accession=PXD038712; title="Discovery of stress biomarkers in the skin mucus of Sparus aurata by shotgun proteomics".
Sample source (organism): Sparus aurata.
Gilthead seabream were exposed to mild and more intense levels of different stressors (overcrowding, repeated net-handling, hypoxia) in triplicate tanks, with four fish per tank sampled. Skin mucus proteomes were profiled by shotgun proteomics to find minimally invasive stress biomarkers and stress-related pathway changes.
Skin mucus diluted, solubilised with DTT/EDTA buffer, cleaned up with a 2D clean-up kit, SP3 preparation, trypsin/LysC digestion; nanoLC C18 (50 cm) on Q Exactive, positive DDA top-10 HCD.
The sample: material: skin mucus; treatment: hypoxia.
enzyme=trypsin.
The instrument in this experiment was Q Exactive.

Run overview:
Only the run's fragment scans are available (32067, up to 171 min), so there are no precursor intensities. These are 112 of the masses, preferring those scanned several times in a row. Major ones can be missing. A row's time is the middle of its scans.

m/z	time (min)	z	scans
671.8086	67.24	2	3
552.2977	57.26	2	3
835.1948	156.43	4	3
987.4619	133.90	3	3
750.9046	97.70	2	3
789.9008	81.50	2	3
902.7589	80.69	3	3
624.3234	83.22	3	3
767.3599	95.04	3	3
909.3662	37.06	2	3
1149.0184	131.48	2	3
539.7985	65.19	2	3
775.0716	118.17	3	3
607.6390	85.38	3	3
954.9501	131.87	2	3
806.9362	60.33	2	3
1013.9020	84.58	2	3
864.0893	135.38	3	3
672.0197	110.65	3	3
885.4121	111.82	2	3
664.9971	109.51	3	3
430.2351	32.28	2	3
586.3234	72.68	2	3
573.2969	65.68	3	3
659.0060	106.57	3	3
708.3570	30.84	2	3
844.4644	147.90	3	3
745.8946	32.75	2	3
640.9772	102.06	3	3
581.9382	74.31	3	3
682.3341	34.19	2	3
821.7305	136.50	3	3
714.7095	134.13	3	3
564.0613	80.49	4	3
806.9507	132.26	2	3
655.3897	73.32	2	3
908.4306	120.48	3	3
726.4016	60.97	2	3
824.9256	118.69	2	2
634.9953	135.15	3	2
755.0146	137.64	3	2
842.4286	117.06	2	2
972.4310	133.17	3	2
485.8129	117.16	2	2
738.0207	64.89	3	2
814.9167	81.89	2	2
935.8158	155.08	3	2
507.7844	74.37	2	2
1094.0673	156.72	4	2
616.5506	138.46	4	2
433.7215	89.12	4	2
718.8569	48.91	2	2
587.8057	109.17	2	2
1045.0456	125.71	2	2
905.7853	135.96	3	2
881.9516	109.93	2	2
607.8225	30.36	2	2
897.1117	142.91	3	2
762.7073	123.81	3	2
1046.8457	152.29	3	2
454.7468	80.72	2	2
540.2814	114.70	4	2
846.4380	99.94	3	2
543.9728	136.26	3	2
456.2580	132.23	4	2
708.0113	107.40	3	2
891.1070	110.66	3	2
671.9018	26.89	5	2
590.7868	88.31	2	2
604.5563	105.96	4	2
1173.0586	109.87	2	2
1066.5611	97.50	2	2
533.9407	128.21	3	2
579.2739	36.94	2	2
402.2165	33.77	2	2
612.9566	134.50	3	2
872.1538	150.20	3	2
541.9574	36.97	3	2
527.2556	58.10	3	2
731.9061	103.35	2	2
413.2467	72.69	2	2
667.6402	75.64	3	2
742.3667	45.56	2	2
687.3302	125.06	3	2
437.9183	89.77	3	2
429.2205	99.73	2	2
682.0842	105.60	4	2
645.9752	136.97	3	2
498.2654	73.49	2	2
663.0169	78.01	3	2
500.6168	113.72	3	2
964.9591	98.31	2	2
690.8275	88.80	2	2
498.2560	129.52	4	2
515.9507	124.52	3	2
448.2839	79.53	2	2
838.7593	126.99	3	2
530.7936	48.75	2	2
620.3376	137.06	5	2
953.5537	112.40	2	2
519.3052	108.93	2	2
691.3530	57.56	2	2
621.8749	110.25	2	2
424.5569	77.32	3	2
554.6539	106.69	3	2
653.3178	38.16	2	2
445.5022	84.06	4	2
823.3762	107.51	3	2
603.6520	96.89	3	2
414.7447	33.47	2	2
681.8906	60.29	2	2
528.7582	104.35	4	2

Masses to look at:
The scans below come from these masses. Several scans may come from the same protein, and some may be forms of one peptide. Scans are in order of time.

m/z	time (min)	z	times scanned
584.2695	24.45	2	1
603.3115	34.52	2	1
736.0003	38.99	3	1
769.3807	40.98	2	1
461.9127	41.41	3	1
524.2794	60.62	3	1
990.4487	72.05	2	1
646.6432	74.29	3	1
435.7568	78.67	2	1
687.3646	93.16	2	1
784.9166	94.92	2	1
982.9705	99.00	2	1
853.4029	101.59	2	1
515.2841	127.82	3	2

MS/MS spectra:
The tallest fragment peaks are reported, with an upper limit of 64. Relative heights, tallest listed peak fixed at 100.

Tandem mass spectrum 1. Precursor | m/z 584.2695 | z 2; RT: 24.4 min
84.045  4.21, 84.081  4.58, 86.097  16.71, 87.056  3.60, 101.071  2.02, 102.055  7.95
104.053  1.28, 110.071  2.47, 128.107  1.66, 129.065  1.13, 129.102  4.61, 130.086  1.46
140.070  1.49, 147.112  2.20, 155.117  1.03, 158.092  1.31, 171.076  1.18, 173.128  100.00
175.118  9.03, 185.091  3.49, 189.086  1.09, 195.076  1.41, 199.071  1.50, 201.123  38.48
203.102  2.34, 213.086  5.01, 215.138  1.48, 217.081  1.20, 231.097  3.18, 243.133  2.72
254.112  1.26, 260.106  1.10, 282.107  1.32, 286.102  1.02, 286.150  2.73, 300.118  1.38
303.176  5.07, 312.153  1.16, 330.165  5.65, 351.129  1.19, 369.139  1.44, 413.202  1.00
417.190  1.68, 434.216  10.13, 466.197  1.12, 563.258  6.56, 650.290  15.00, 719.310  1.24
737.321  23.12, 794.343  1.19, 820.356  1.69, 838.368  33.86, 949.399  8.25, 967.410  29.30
Fragment assignments: 175.118 [y1], 303.176 [y2], 434.216 [y3], 563.258 [y4], 650.290 [y5], 737.321 [y6], 838.368 [y7], 967.410 [y8], 201.123 [b2], 330.165 [b3], 158.092 [y1-NH3], 286.150 [y2-NH3], 417.190 [y3-NH3], 719.310 [y6-H2O], 820.356 [y7-H2O], 949.399 [y8-H2O], 312.153 [b3-H2O], 413.202 [b4-H2O], 173.128 [a2], 171.076 [TS-H2O internal], 189.086 [TS internal], 199.071 [SE-H2O internal], 203.102 [ET-CO internal], 213.086 [ET-H2O internal], 215.138 [LE-CO internal], 217.081 [SE internal], 231.097 [ET internal], 243.133 [LE internal], 260.106 [MQ internal], 84.045 [E-H2O immonium], 86.097 [L/I immonium], 101.071 [Q immonium], 102.055 [E immonium], 104.053 [M immonium]
Candidate: SLETSSEMQR (0.99)
Protein: Envoplakin-like (LOC115575925, A0A671TZM8)

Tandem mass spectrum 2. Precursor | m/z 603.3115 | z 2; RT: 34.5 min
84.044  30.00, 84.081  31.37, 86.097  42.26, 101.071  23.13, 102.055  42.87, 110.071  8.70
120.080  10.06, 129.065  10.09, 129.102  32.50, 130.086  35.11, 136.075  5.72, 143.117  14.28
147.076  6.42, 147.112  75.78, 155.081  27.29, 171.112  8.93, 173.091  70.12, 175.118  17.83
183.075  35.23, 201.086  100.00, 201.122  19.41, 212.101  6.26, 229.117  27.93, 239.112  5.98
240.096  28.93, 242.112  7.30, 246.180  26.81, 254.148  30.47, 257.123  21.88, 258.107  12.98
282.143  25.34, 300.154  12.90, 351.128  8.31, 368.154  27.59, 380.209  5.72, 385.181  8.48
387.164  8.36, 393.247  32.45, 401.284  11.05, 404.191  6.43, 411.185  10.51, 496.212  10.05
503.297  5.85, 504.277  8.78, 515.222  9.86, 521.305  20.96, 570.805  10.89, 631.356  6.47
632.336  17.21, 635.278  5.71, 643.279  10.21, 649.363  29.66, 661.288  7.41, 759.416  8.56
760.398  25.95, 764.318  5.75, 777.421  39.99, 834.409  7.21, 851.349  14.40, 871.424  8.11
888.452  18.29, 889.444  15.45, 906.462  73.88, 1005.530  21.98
Fragment assignments: 147.112 [y1], 246.180 [y2], 393.247 [y3], 521.305 [y4], 649.363 [y5], 777.421 [y6], 906.462 [y7], 1005.530 [y8], 201.086 [b2], 300.154 [b3], 129.102 [y1-H2O], 130.086 [y1-NH3], 503.297 [y4-H2O], 504.277 [y4-NH3], 632.336 [y5-NH3], 760.398 [y6-NH3], 888.452 [y7-H2O], 889.444 [y7-NH3], 183.075 [b2-H2O], 282.143 [b3-H2O], 411.185 [b4-H2O], 102.055 [a1], 173.091 [a2], 143.117 [AV-CO internal], 171.112 [AV internal], 201.122 [VE-CO internal], 229.117 [VE internal], 240.096 [EQ-H2O internal], 257.123 [QQ internal], 258.107 [EQ internal], 385.181 [QQQ internal], 404.191 [QQF internal], 84.044 [E-H2O immonium], 84.081 [K-NH3 immonium], 101.071 [Q immonium], 120.080 [F immonium]
Candidate: EAVEQQQFVK (0.99)
Protein: Carboxypeptidase (SCPEP1, A0A671UCM1)

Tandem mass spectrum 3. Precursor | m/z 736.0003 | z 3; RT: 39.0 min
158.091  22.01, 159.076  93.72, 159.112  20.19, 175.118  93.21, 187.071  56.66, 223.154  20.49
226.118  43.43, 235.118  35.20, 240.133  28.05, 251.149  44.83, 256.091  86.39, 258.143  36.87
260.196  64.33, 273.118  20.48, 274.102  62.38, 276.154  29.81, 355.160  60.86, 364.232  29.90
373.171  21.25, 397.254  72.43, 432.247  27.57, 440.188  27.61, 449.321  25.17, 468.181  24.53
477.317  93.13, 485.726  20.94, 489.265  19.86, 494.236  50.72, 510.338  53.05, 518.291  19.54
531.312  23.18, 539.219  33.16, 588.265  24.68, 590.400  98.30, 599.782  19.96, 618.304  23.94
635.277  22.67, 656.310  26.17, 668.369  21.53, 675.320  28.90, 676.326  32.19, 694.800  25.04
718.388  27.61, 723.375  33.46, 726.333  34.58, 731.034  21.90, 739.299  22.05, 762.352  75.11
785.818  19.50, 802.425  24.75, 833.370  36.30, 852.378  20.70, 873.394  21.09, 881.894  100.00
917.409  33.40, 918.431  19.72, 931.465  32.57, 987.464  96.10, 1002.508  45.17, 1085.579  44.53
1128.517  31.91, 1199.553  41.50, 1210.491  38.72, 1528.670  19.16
Fragment assignments: 276.154 [y2], 432.247 [y4], 531.312 [y5], 668.369 [y6], 1128.517 [y10], 1199.553 [y11], 1528.670 [y14], 833.370 [y15++], 881.894 [y16++], 917.409 [y17++], 187.071 [b2], 274.102 [b3], 373.171 [b4], 258.143 [y2-H2O], 256.091 [b3-H2O], 355.160 [b4-H2O], 159.076 [a2], 635.277 [PHDDVA internal]
Candidate: DASVAPHDDVASEEDHVGVEK (0.99)
Protein: AT hook containing transcription factor 1 (ahctf1, A0A671UV45)
Probably mixed in: TPGQSQSQDGMTPQSGGGMTPR (3+), giving 175.118 [y1], 618.304 [y6], 675.320 [y7], 762.352 [y8], 987.464 [y10]

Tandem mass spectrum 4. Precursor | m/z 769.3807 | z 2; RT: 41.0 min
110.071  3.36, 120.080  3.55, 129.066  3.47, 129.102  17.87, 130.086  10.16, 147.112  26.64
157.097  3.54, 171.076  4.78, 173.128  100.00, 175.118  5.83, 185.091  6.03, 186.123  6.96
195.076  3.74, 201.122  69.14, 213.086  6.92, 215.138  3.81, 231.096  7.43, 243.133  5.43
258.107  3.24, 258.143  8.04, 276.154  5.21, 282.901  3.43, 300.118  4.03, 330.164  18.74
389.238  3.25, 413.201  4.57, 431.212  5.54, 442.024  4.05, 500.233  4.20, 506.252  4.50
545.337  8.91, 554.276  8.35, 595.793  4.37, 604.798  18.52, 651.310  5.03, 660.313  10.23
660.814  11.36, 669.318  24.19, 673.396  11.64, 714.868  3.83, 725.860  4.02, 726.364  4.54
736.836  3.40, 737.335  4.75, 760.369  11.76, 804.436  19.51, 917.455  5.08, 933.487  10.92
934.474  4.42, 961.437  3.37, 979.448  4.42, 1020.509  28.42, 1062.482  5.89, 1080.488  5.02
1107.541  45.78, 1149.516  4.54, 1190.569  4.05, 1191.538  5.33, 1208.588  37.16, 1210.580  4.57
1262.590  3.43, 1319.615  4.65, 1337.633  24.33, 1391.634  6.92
Against scan 1, the neutral mass is about 370.22 Da heavier. The peaks in common include that scan's b2 and b3. Shifted by that mass: that scan's y1 to 545.337 (y4 here), y2 to 673.396 (y5 here), y3 to 804.436 (y6 here), y4 to 933.487 (y7 here), y5 to 1020.509 (y8 here).
Fragment assignments: 147.112 [y1], 276.154 [y2], 389.238 [y3], 545.337 [y4], 673.396 [y5], 804.436 [y6], 933.487 [y7], 1020.509 [y8], 1107.541 [y9], 554.276 [y9++], 1208.588 [y10], 604.798 [y10++], 1337.633 [y11], 669.318 [y11++], 725.860 [y12++], 201.122 [b2], 330.164 [b3], 431.212 [b4], 1149.516 [b10], 1262.590 [b11], 1391.634 [b12], 129.102 [y1-H2O], 130.086 [y1-NH3], 258.143 [y2-H2O], 1190.569 [y10-H2O], 595.793 [y10-H2O++], 1319.615 [y11-H2O], 660.313 [y11-H2O++], 413.201 [b4-H2O], 500.233 [b5-H2O], 173.128 [a2], 760.369 [p-H2O++], 213.086 [ET-H2O internal], 215.138 [LE-CO internal], 231.096 [ET internal], 243.133 [LE internal], 660.814 [y11-H2O++ 13C], 726.364 [y12++ 13C]
Candidate: SLETSSEMQRLEK (0.99)
Protein: Envoplakin-like (LOC115575925, A0A671TZM8)

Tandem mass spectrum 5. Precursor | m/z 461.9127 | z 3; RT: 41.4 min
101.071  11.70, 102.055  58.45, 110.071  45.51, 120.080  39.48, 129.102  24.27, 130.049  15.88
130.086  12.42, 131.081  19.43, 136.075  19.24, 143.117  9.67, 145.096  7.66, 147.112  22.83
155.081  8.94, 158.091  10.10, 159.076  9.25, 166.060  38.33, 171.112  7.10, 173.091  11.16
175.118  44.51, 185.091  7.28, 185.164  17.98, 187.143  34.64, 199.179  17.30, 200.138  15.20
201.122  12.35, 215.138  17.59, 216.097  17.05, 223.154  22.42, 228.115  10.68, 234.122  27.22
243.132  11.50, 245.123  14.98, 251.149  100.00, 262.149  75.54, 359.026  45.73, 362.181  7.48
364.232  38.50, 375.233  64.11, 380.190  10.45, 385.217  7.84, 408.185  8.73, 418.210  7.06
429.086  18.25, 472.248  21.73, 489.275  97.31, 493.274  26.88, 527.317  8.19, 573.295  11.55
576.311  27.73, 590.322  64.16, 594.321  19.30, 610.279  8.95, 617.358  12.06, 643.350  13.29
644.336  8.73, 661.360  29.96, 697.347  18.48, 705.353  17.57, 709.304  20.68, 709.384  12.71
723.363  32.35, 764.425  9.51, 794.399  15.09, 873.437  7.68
Fragment assignments: 175.118 [y1], 262.149 [y2], 375.233 [y3], 489.275 [y4], 590.322 [y5], 661.360 [y6], 251.149 [b2], 364.232 [b3], 493.274 [b4], 594.321 [b5], 723.363 [b6], 794.399 [b7], 158.091 [y1-NH3], 245.123 [y2-NH3], 472.248 [y4-NH3], 573.295 [y5-NH3], 643.350 [y6-H2O], 644.336 [y6-NH3], 873.437 [y8-H2O], 576.311 [b5-H2O], 705.353 [b6-H2O], 223.154 [a2], 145.096 [AT-CO internal], 155.081 [AT-H2O internal], 173.091 [AT internal], 201.122 [IS internal], 215.138 [LE-CO internal], 216.097 [TN internal], 243.132 [LE internal], 362.181 [HLE-H2O internal], 380.190 [HLE internal], 102.055 [E immonium], 110.071 [H immonium]
Candidate: IHLETEATNISR (0.99)
Protein: Envoplakin-like (LOC115575925, A0A671TZM8)

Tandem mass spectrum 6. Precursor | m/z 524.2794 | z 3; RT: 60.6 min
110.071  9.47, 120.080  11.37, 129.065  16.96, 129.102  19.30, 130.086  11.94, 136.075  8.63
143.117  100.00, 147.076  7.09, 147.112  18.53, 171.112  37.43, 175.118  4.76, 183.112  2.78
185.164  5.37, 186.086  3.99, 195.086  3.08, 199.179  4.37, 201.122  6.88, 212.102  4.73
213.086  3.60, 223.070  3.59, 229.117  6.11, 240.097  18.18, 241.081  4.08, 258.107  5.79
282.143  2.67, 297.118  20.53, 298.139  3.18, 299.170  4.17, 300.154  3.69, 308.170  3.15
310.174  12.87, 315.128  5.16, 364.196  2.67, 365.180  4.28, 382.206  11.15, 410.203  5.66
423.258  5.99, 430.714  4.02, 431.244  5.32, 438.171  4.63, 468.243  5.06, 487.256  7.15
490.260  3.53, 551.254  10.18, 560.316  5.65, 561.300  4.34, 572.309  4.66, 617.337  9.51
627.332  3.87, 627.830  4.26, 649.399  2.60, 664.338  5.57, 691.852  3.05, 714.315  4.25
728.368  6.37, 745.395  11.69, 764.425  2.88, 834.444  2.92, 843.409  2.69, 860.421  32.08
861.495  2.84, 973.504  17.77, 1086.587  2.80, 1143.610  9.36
Fragment assignments: 147.112 [y1], 310.174 [y2], 423.258 [y3], 560.316 [y4], 617.337 [y5], 745.395 [y6], 860.421 [y7], 430.714 [y7++], 973.504 [y8], 487.256 [y8++], 1086.587 [y9], 1143.610 [y10], 572.309 [y10++], 171.112 [b2], 300.154 [b3], 129.102 [y1-H2O], 130.086 [y1-NH3], 147.076 [y2-NH3++], 728.368 [y6-NH3], 627.332 [y11-H2O++], 627.830 [y11-NH3++], 691.852 [y12-H2O++], 282.143 [b3-H2O], 410.203 [b4-H2O], 143.117 [a2], 186.086 [QG internal], 195.086 [GH internal], 201.122 [VE-CO internal], 229.117 [VE internal], 240.097 [EQ-H2O internal], 258.107 [EQ internal], 297.118 [EQG-H2O internal], 299.170 [QGL internal], 308.170 [GHL internal], 315.128 [EQG internal], 438.171 [DQGH internal], 110.071 [H immonium], 136.075 [Y immonium]
Candidate: AVEQGLIDQGHLYK (0.99)
Protein: Envoplakin-like (LOC115575925, A0A671TZM8)

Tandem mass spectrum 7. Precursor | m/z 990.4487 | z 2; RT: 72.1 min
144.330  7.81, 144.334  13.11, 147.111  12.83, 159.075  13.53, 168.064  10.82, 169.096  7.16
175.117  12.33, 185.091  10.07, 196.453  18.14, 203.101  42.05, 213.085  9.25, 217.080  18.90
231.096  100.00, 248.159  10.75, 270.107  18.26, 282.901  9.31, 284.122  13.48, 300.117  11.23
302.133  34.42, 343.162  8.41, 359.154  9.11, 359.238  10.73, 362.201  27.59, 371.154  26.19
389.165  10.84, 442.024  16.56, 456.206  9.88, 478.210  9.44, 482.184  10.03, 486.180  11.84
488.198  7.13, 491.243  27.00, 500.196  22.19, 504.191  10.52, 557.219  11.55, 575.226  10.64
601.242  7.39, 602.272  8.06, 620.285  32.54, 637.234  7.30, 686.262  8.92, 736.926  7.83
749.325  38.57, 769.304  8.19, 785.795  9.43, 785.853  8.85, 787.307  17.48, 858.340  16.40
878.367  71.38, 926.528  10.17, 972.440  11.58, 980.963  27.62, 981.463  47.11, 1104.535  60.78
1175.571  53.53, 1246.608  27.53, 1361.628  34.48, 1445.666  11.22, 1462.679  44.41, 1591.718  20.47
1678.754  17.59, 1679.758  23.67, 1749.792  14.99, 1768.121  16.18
Fragment assignments: 147.111 [y1], 248.159 [y2], 362.201 [y3], 491.243 [y4], 620.285 [y5], 749.325 [y6], 878.367 [y7], 1104.535 [y9], 1175.571 [y10], 1246.608 [y11], 1361.628 [y12], 1462.679 [y13], 1591.718 [y14], 1678.754 [y15], 1749.792 [y16], 231.096 [b2], 302.133 [b3], 389.165 [b4], 602.272 [y5-H2O], 1445.666 [y13-NH3], 213.085 [b2-H2O], 284.122 [b3-H2O], 371.154 [b4-H2O], 500.196 [b5-H2O], 601.242 [b6-H2O], 787.307 [b8-H2O], 858.340 [b9-H2O], 203.101 [a2], 159.075 [AS internal], 217.080 [SE internal], 359.154 [TDAA internal], 1679.758 [y15 13C]
Candidate: TEASETDAALLEEEENTK (0.99)
Protein: AT hook containing transcription factor 1 (ahctf1, A0A671UV45)

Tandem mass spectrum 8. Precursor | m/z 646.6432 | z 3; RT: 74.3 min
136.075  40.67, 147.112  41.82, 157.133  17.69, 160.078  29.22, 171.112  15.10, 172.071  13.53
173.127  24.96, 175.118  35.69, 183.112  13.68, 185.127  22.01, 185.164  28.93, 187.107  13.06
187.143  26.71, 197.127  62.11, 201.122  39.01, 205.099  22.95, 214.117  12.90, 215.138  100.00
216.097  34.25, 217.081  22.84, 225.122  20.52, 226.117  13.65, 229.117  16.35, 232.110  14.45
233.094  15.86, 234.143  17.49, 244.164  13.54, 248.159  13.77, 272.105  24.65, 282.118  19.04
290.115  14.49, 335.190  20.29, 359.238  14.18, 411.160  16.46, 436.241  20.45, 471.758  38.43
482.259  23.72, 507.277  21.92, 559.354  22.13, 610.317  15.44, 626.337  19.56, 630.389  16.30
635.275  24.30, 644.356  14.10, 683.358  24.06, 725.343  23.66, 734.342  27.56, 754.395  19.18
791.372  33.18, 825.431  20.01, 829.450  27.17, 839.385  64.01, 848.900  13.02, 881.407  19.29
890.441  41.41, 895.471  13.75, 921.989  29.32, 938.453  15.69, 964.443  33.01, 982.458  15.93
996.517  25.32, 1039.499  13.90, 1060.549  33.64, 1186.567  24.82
Fragment assignments: 147.112 [y1], 234.143 [y2], 335.190 [y3], 482.259 [y4], 610.317 [y5], 725.343 [y6], 839.385 [y7], 938.453 [y8], 1039.499 [y9], 1186.567 [y10], 225.122 [b2-H2O], 635.275 [b6-H2O], 734.342 [b7-H2O], 881.407 [b8-H2O], 982.458 [b9-H2O], 215.138 [a2], 282.118 [SGH internal], 411.160 [ESGH internal]
Candidate: EIESGHVFTVNDQFTSK (0.99)
Protein: Cullin 3 (CUL3, A0A671Y0C1)
Probably mixed in: MTGLVDEAIDTK (2+), giving 233.094 [b2], 248.159 [y2], 290.115 [b3], 791.372 [y7], 890.441 [y8], 1060.549 [y10]

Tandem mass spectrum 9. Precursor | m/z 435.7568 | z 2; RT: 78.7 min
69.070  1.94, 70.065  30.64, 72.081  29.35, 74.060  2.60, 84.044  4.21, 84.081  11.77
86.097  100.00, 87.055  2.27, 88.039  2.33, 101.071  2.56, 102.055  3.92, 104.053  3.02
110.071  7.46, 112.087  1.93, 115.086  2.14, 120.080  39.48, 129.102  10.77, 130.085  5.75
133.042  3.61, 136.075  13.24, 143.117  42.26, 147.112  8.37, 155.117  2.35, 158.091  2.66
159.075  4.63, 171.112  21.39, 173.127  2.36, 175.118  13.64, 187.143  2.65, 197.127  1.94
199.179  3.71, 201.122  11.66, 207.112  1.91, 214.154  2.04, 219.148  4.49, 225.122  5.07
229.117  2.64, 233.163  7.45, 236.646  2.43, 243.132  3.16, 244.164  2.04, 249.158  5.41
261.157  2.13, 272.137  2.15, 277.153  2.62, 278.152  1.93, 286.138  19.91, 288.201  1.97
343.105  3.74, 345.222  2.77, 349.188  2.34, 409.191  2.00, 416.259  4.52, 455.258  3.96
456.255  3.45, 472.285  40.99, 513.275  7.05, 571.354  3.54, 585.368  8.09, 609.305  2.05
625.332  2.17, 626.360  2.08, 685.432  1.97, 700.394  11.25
Fragment assignments: 175.118 [y1], 288.201 [y2], 472.285 [y4], 236.646 [y4++], 585.368 [y5], 700.394 [y6], 171.112 [b2], 286.138 [b3], 158.091 [y1-NH3], 455.258 [y4-NH3], 143.117 [a2], 173.127 [SI-CO internal], 201.122 [SI internal], 229.117 [LD internal], 70.065 [P immonium], 86.097 [L/I immonium], 88.039 [D immonium], 112.087 [R-NH3 immonium]
Candidate: GLDIPSIR (0.98)
Protein: ATP-dependent RNA helicase DDX42 (DDX42, A0A671YEZ9)

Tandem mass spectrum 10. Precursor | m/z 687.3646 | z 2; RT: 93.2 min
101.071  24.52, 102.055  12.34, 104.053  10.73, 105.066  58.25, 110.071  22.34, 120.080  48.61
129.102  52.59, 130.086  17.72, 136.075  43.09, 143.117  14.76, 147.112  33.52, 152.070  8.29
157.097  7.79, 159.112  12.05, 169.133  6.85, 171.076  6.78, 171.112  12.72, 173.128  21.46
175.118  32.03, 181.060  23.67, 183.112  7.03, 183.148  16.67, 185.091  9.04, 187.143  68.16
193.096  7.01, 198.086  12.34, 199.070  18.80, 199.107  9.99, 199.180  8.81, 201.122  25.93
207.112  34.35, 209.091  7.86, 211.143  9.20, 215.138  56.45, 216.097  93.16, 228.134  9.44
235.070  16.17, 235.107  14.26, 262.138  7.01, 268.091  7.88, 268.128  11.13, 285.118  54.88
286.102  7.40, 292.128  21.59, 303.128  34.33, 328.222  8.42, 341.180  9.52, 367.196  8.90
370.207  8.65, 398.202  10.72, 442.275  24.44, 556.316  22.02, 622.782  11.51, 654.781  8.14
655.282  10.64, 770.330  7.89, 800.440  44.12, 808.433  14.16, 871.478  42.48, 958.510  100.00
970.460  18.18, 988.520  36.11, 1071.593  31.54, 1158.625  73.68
Fragment assignments: 175.118 [y1], 442.275 [y4], 556.316 [y5], 800.440 [y7], 871.478 [y8], 958.510 [y9], 1071.593 [y10], 1158.625 [y11], 216.097 [b2], 303.128 [b3], 198.086 [b2-H2O], 199.070 [b2-NH3], 285.118 [b3-H2O], 286.102 [b3-NH3], 398.202 [b4-H2O], 173.128 [SL-CO internal], 183.112 [SL-H2O internal], 183.148 [PI-CO internal], 201.122 [SL internal], 211.143 [PI internal], 101.071 [Q immonium], 104.053 [M immonium]
Candidate: SQSLSALMNGPIR (0.99)
Protein: Carboxypeptidase (SCPEP1, A0A671UCM1)

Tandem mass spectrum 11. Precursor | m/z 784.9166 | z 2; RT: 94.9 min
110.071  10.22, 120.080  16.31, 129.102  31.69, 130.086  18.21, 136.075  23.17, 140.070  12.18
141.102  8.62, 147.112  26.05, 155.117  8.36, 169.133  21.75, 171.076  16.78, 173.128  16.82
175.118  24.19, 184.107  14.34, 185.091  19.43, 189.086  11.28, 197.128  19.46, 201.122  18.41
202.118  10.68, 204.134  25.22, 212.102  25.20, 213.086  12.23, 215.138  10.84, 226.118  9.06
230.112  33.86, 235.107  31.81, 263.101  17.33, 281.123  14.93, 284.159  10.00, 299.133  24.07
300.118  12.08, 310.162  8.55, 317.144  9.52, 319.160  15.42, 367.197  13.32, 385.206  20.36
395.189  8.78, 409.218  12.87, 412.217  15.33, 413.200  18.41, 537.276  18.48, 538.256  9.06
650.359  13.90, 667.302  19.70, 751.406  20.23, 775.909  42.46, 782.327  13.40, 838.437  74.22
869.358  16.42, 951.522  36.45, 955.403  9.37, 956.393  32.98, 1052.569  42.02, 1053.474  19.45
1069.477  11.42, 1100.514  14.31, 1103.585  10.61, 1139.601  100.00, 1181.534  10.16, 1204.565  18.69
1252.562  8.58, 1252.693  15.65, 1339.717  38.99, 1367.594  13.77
Fragment assignments: 175.118 [y1], 409.218 [y3], 537.276 [y4], 650.359 [y5], 751.406 [y6], 838.437 [y7], 951.522 [y8], 1052.569 [y9], 1139.601 [y10], 1252.693 [y11], 1339.717 [y12], 230.112 [b2], 317.144 [b3], 212.102 [b2-H2O], 213.086 [b2-NH3], 299.133 [b3-H2O], 300.118 [b3-NH3], 412.217 [b4-H2O], 413.200 [b4-NH3], 202.118 [a2], 775.909 [p-H2O++], 171.076 [TS-H2O internal], 173.128 [SI-CO internal], 189.086 [TS internal], 197.128 [TL-H2O internal], 201.122 [SI internal], 215.138 [TL internal], 235.107 [FS internal], 120.080 [F immonium]
Candidate: QTSISTLSTIQFSR (0.99)
Protein: Envoplakin-like (LOC115575925, A0A671TZM8)

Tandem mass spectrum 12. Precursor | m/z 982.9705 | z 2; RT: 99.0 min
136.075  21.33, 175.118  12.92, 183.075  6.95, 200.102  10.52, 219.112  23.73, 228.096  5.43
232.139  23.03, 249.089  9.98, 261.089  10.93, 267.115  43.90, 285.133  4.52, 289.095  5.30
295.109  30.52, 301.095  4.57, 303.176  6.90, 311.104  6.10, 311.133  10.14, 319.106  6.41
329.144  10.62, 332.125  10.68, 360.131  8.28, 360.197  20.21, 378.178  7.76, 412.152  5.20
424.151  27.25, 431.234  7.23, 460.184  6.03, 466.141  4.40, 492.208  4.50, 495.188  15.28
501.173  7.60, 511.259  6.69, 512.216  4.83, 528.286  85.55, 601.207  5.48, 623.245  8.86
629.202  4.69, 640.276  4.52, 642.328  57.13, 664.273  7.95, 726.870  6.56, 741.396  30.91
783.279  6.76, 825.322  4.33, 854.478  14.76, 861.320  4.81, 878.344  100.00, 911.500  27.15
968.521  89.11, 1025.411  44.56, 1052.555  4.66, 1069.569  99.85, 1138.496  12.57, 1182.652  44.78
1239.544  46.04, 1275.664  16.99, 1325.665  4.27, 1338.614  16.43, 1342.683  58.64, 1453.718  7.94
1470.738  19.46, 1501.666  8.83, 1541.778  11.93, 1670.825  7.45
Fragment assignments: 175.118 [y1], 232.139 [y2], 303.176 [y3], 360.197 [y4], 431.234 [y5], 528.286 [y6], 642.328 [y7], 741.396 [y8], 854.478 [y9], 911.500 [y10], 968.521 [y11], 1069.569 [y12], 1182.652 [y13], 1342.683 [y14], 1470.738 [y15], 1541.778 [y16], 1670.825 [y17], 295.109 [b2], 424.151 [b3], 495.188 [b4], 623.245 [b5], 783.279 [b6], 511.259 [y6-NH3], 1325.665 [y14-NH3], 1453.718 [y15-NH3], 726.870 [y15-H2O++], 878.344 [b7-H2O], 267.115 [a2], 200.102 [AQ internal], 261.089 [ME internal], 289.095 [QC[+57.0215] internal], 311.133 [EAQ-H2O internal], 329.144 [EAQ internal], 332.125 [MEA internal], 360.131 [AQC[+57.0215] internal], 460.184 [MEAQ internal], 136.075 [Y immonium]
Candidate: YMEAQC[+57.0215]LTGGLVNPAGAGR (0.99)
Protein: Envoplakin-like (LOC115575925, A0A671TZM8)
Probably mixed in: GC[+57.0215]TM[+15.9949]YVTLFPC[+57.0215]NEC[+57.0215]AK (2+), giving 319.106 [b3], 378.178 [y3], 466.141 [b4], 629.202 [b5], 1025.411 [y8], 1138.496 [y9], 1239.544 [y10], 1338.614 [y11], 1501.666 [y12]

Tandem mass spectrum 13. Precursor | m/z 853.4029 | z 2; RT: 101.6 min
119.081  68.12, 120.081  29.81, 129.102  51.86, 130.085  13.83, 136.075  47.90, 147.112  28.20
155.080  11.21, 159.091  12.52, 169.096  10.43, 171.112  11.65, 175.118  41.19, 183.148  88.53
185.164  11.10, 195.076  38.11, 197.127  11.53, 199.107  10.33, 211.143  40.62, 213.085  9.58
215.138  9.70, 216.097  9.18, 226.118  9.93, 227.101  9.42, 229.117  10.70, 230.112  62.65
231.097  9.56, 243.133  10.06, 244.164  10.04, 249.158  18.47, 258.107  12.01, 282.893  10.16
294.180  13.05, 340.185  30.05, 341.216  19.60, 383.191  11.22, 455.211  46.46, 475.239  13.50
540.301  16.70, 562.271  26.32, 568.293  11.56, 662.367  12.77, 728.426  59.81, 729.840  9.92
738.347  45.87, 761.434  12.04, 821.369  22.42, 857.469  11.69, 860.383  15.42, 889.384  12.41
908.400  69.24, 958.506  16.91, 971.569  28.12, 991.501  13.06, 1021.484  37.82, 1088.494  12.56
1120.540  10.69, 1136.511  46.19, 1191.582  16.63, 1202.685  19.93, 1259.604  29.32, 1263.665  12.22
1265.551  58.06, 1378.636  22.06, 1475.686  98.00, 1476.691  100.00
Fragment assignments: none
Candidate: no confident match

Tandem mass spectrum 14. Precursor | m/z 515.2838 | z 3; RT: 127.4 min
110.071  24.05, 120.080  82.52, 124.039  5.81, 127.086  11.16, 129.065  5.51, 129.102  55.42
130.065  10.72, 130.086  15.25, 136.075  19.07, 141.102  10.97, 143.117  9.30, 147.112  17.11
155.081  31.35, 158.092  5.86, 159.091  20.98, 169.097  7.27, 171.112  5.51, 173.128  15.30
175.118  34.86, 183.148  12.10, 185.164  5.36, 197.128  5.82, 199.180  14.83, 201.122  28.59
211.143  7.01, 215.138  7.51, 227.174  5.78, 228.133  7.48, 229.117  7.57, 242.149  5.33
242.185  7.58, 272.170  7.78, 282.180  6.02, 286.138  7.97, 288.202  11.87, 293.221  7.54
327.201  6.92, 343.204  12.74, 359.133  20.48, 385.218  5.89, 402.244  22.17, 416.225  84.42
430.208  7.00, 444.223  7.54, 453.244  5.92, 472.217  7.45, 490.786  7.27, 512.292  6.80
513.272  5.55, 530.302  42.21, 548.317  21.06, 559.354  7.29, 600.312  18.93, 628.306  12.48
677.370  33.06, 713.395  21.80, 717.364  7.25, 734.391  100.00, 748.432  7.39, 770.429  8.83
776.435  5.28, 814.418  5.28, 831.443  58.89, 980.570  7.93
Fragment assignments: 175.118 [y1], 288.202 [y2], 402.244 [y3], 530.302 [y4], 677.370 [y5], 734.391 [y6], 831.443 [y7], 416.225 [y7++], 242.185 [b2], 600.312 [b5], 713.395 [b6], 158.092 [y1-NH3], 385.218 [y3-NH3], 512.292 [y4-H2O], 513.272 [y4-NH3], 717.364 [y6-NH3], 814.418 [y7-NH3], 127.086 [PG-CO internal], 143.117 [GL-CO internal], 155.081 [PG internal], 171.112 [GL internal], 183.148 [LP-CO internal], 211.143 [LP internal], 228.133 [NL internal], 286.138 [DGL internal], 359.133 [WDG internal], 430.208 [KWD internal], 472.217 [WDGL internal], 120.080 [F immonium], 159.091 [W immonium]
Candidate: LKWDGLPGFQNLR (0.98)
Protein: Carboxypeptidase (SCPEP1, A0A671UCM1)

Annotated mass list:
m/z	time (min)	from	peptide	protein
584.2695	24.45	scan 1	SLETSSEMQR	Envoplakin-like (A0A671TZM8)
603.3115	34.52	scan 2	EAVEQQQFVK	SCPEP1
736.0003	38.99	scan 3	DASVAPHDDVASEEDHVGVEK	ahctf1
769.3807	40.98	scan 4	SLETSSEMQRLEK	Envoplakin-like (A0A671TZM8)
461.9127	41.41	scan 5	IHLETEATNISR	Envoplakin-like (A0A671TZM8)
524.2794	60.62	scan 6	AVEQGLIDQGHLYK	Envoplakin-like (A0A671TZM8)
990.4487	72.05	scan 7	TEASETDAALLEEEENTK	ahctf1
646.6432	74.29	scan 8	EIESGHVFTVNDQFTSK	CUL3
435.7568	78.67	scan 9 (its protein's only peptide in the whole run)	GLDIPSIR	DDX42 (rests on one peptide)
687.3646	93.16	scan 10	SQSLSALMNGPIR	SCPEP1
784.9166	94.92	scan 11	QTSISTLSTIQFSR	Envoplakin-like (A0A671TZM8)
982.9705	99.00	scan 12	YMEAQC[+57.0215]LTGGLVNPAGAGR	Envoplakin-like (A0A671TZM8)
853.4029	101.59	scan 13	unlabelled	-
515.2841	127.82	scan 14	LKWDGLPGFQNLR	SCPEP1

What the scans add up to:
- Scans 1, 4, 5, 6, 11 and 12: 6 peptides of Envoplakin-like (LOC115575925, A0A671TZM8). These scans cover residues 1160-1171, 1304-1316, 1458-1471, 1555-1568 and 1607-1625 of its 1709 residues.
- Scans 2, 10 and 14: 3 peptides of Carboxypeptidase (SCPEP1, A0A671UCM1). These scans cover residues 239-248, 293-305 and 373-385 of its 472 residues.
- Scans 3 and 7: 2 peptides of AT hook containing transcription factor 1 (ahctf1, A0A671UV45). These scans cover residues 2363-2380 and 2560-2580 of its 2661 residues.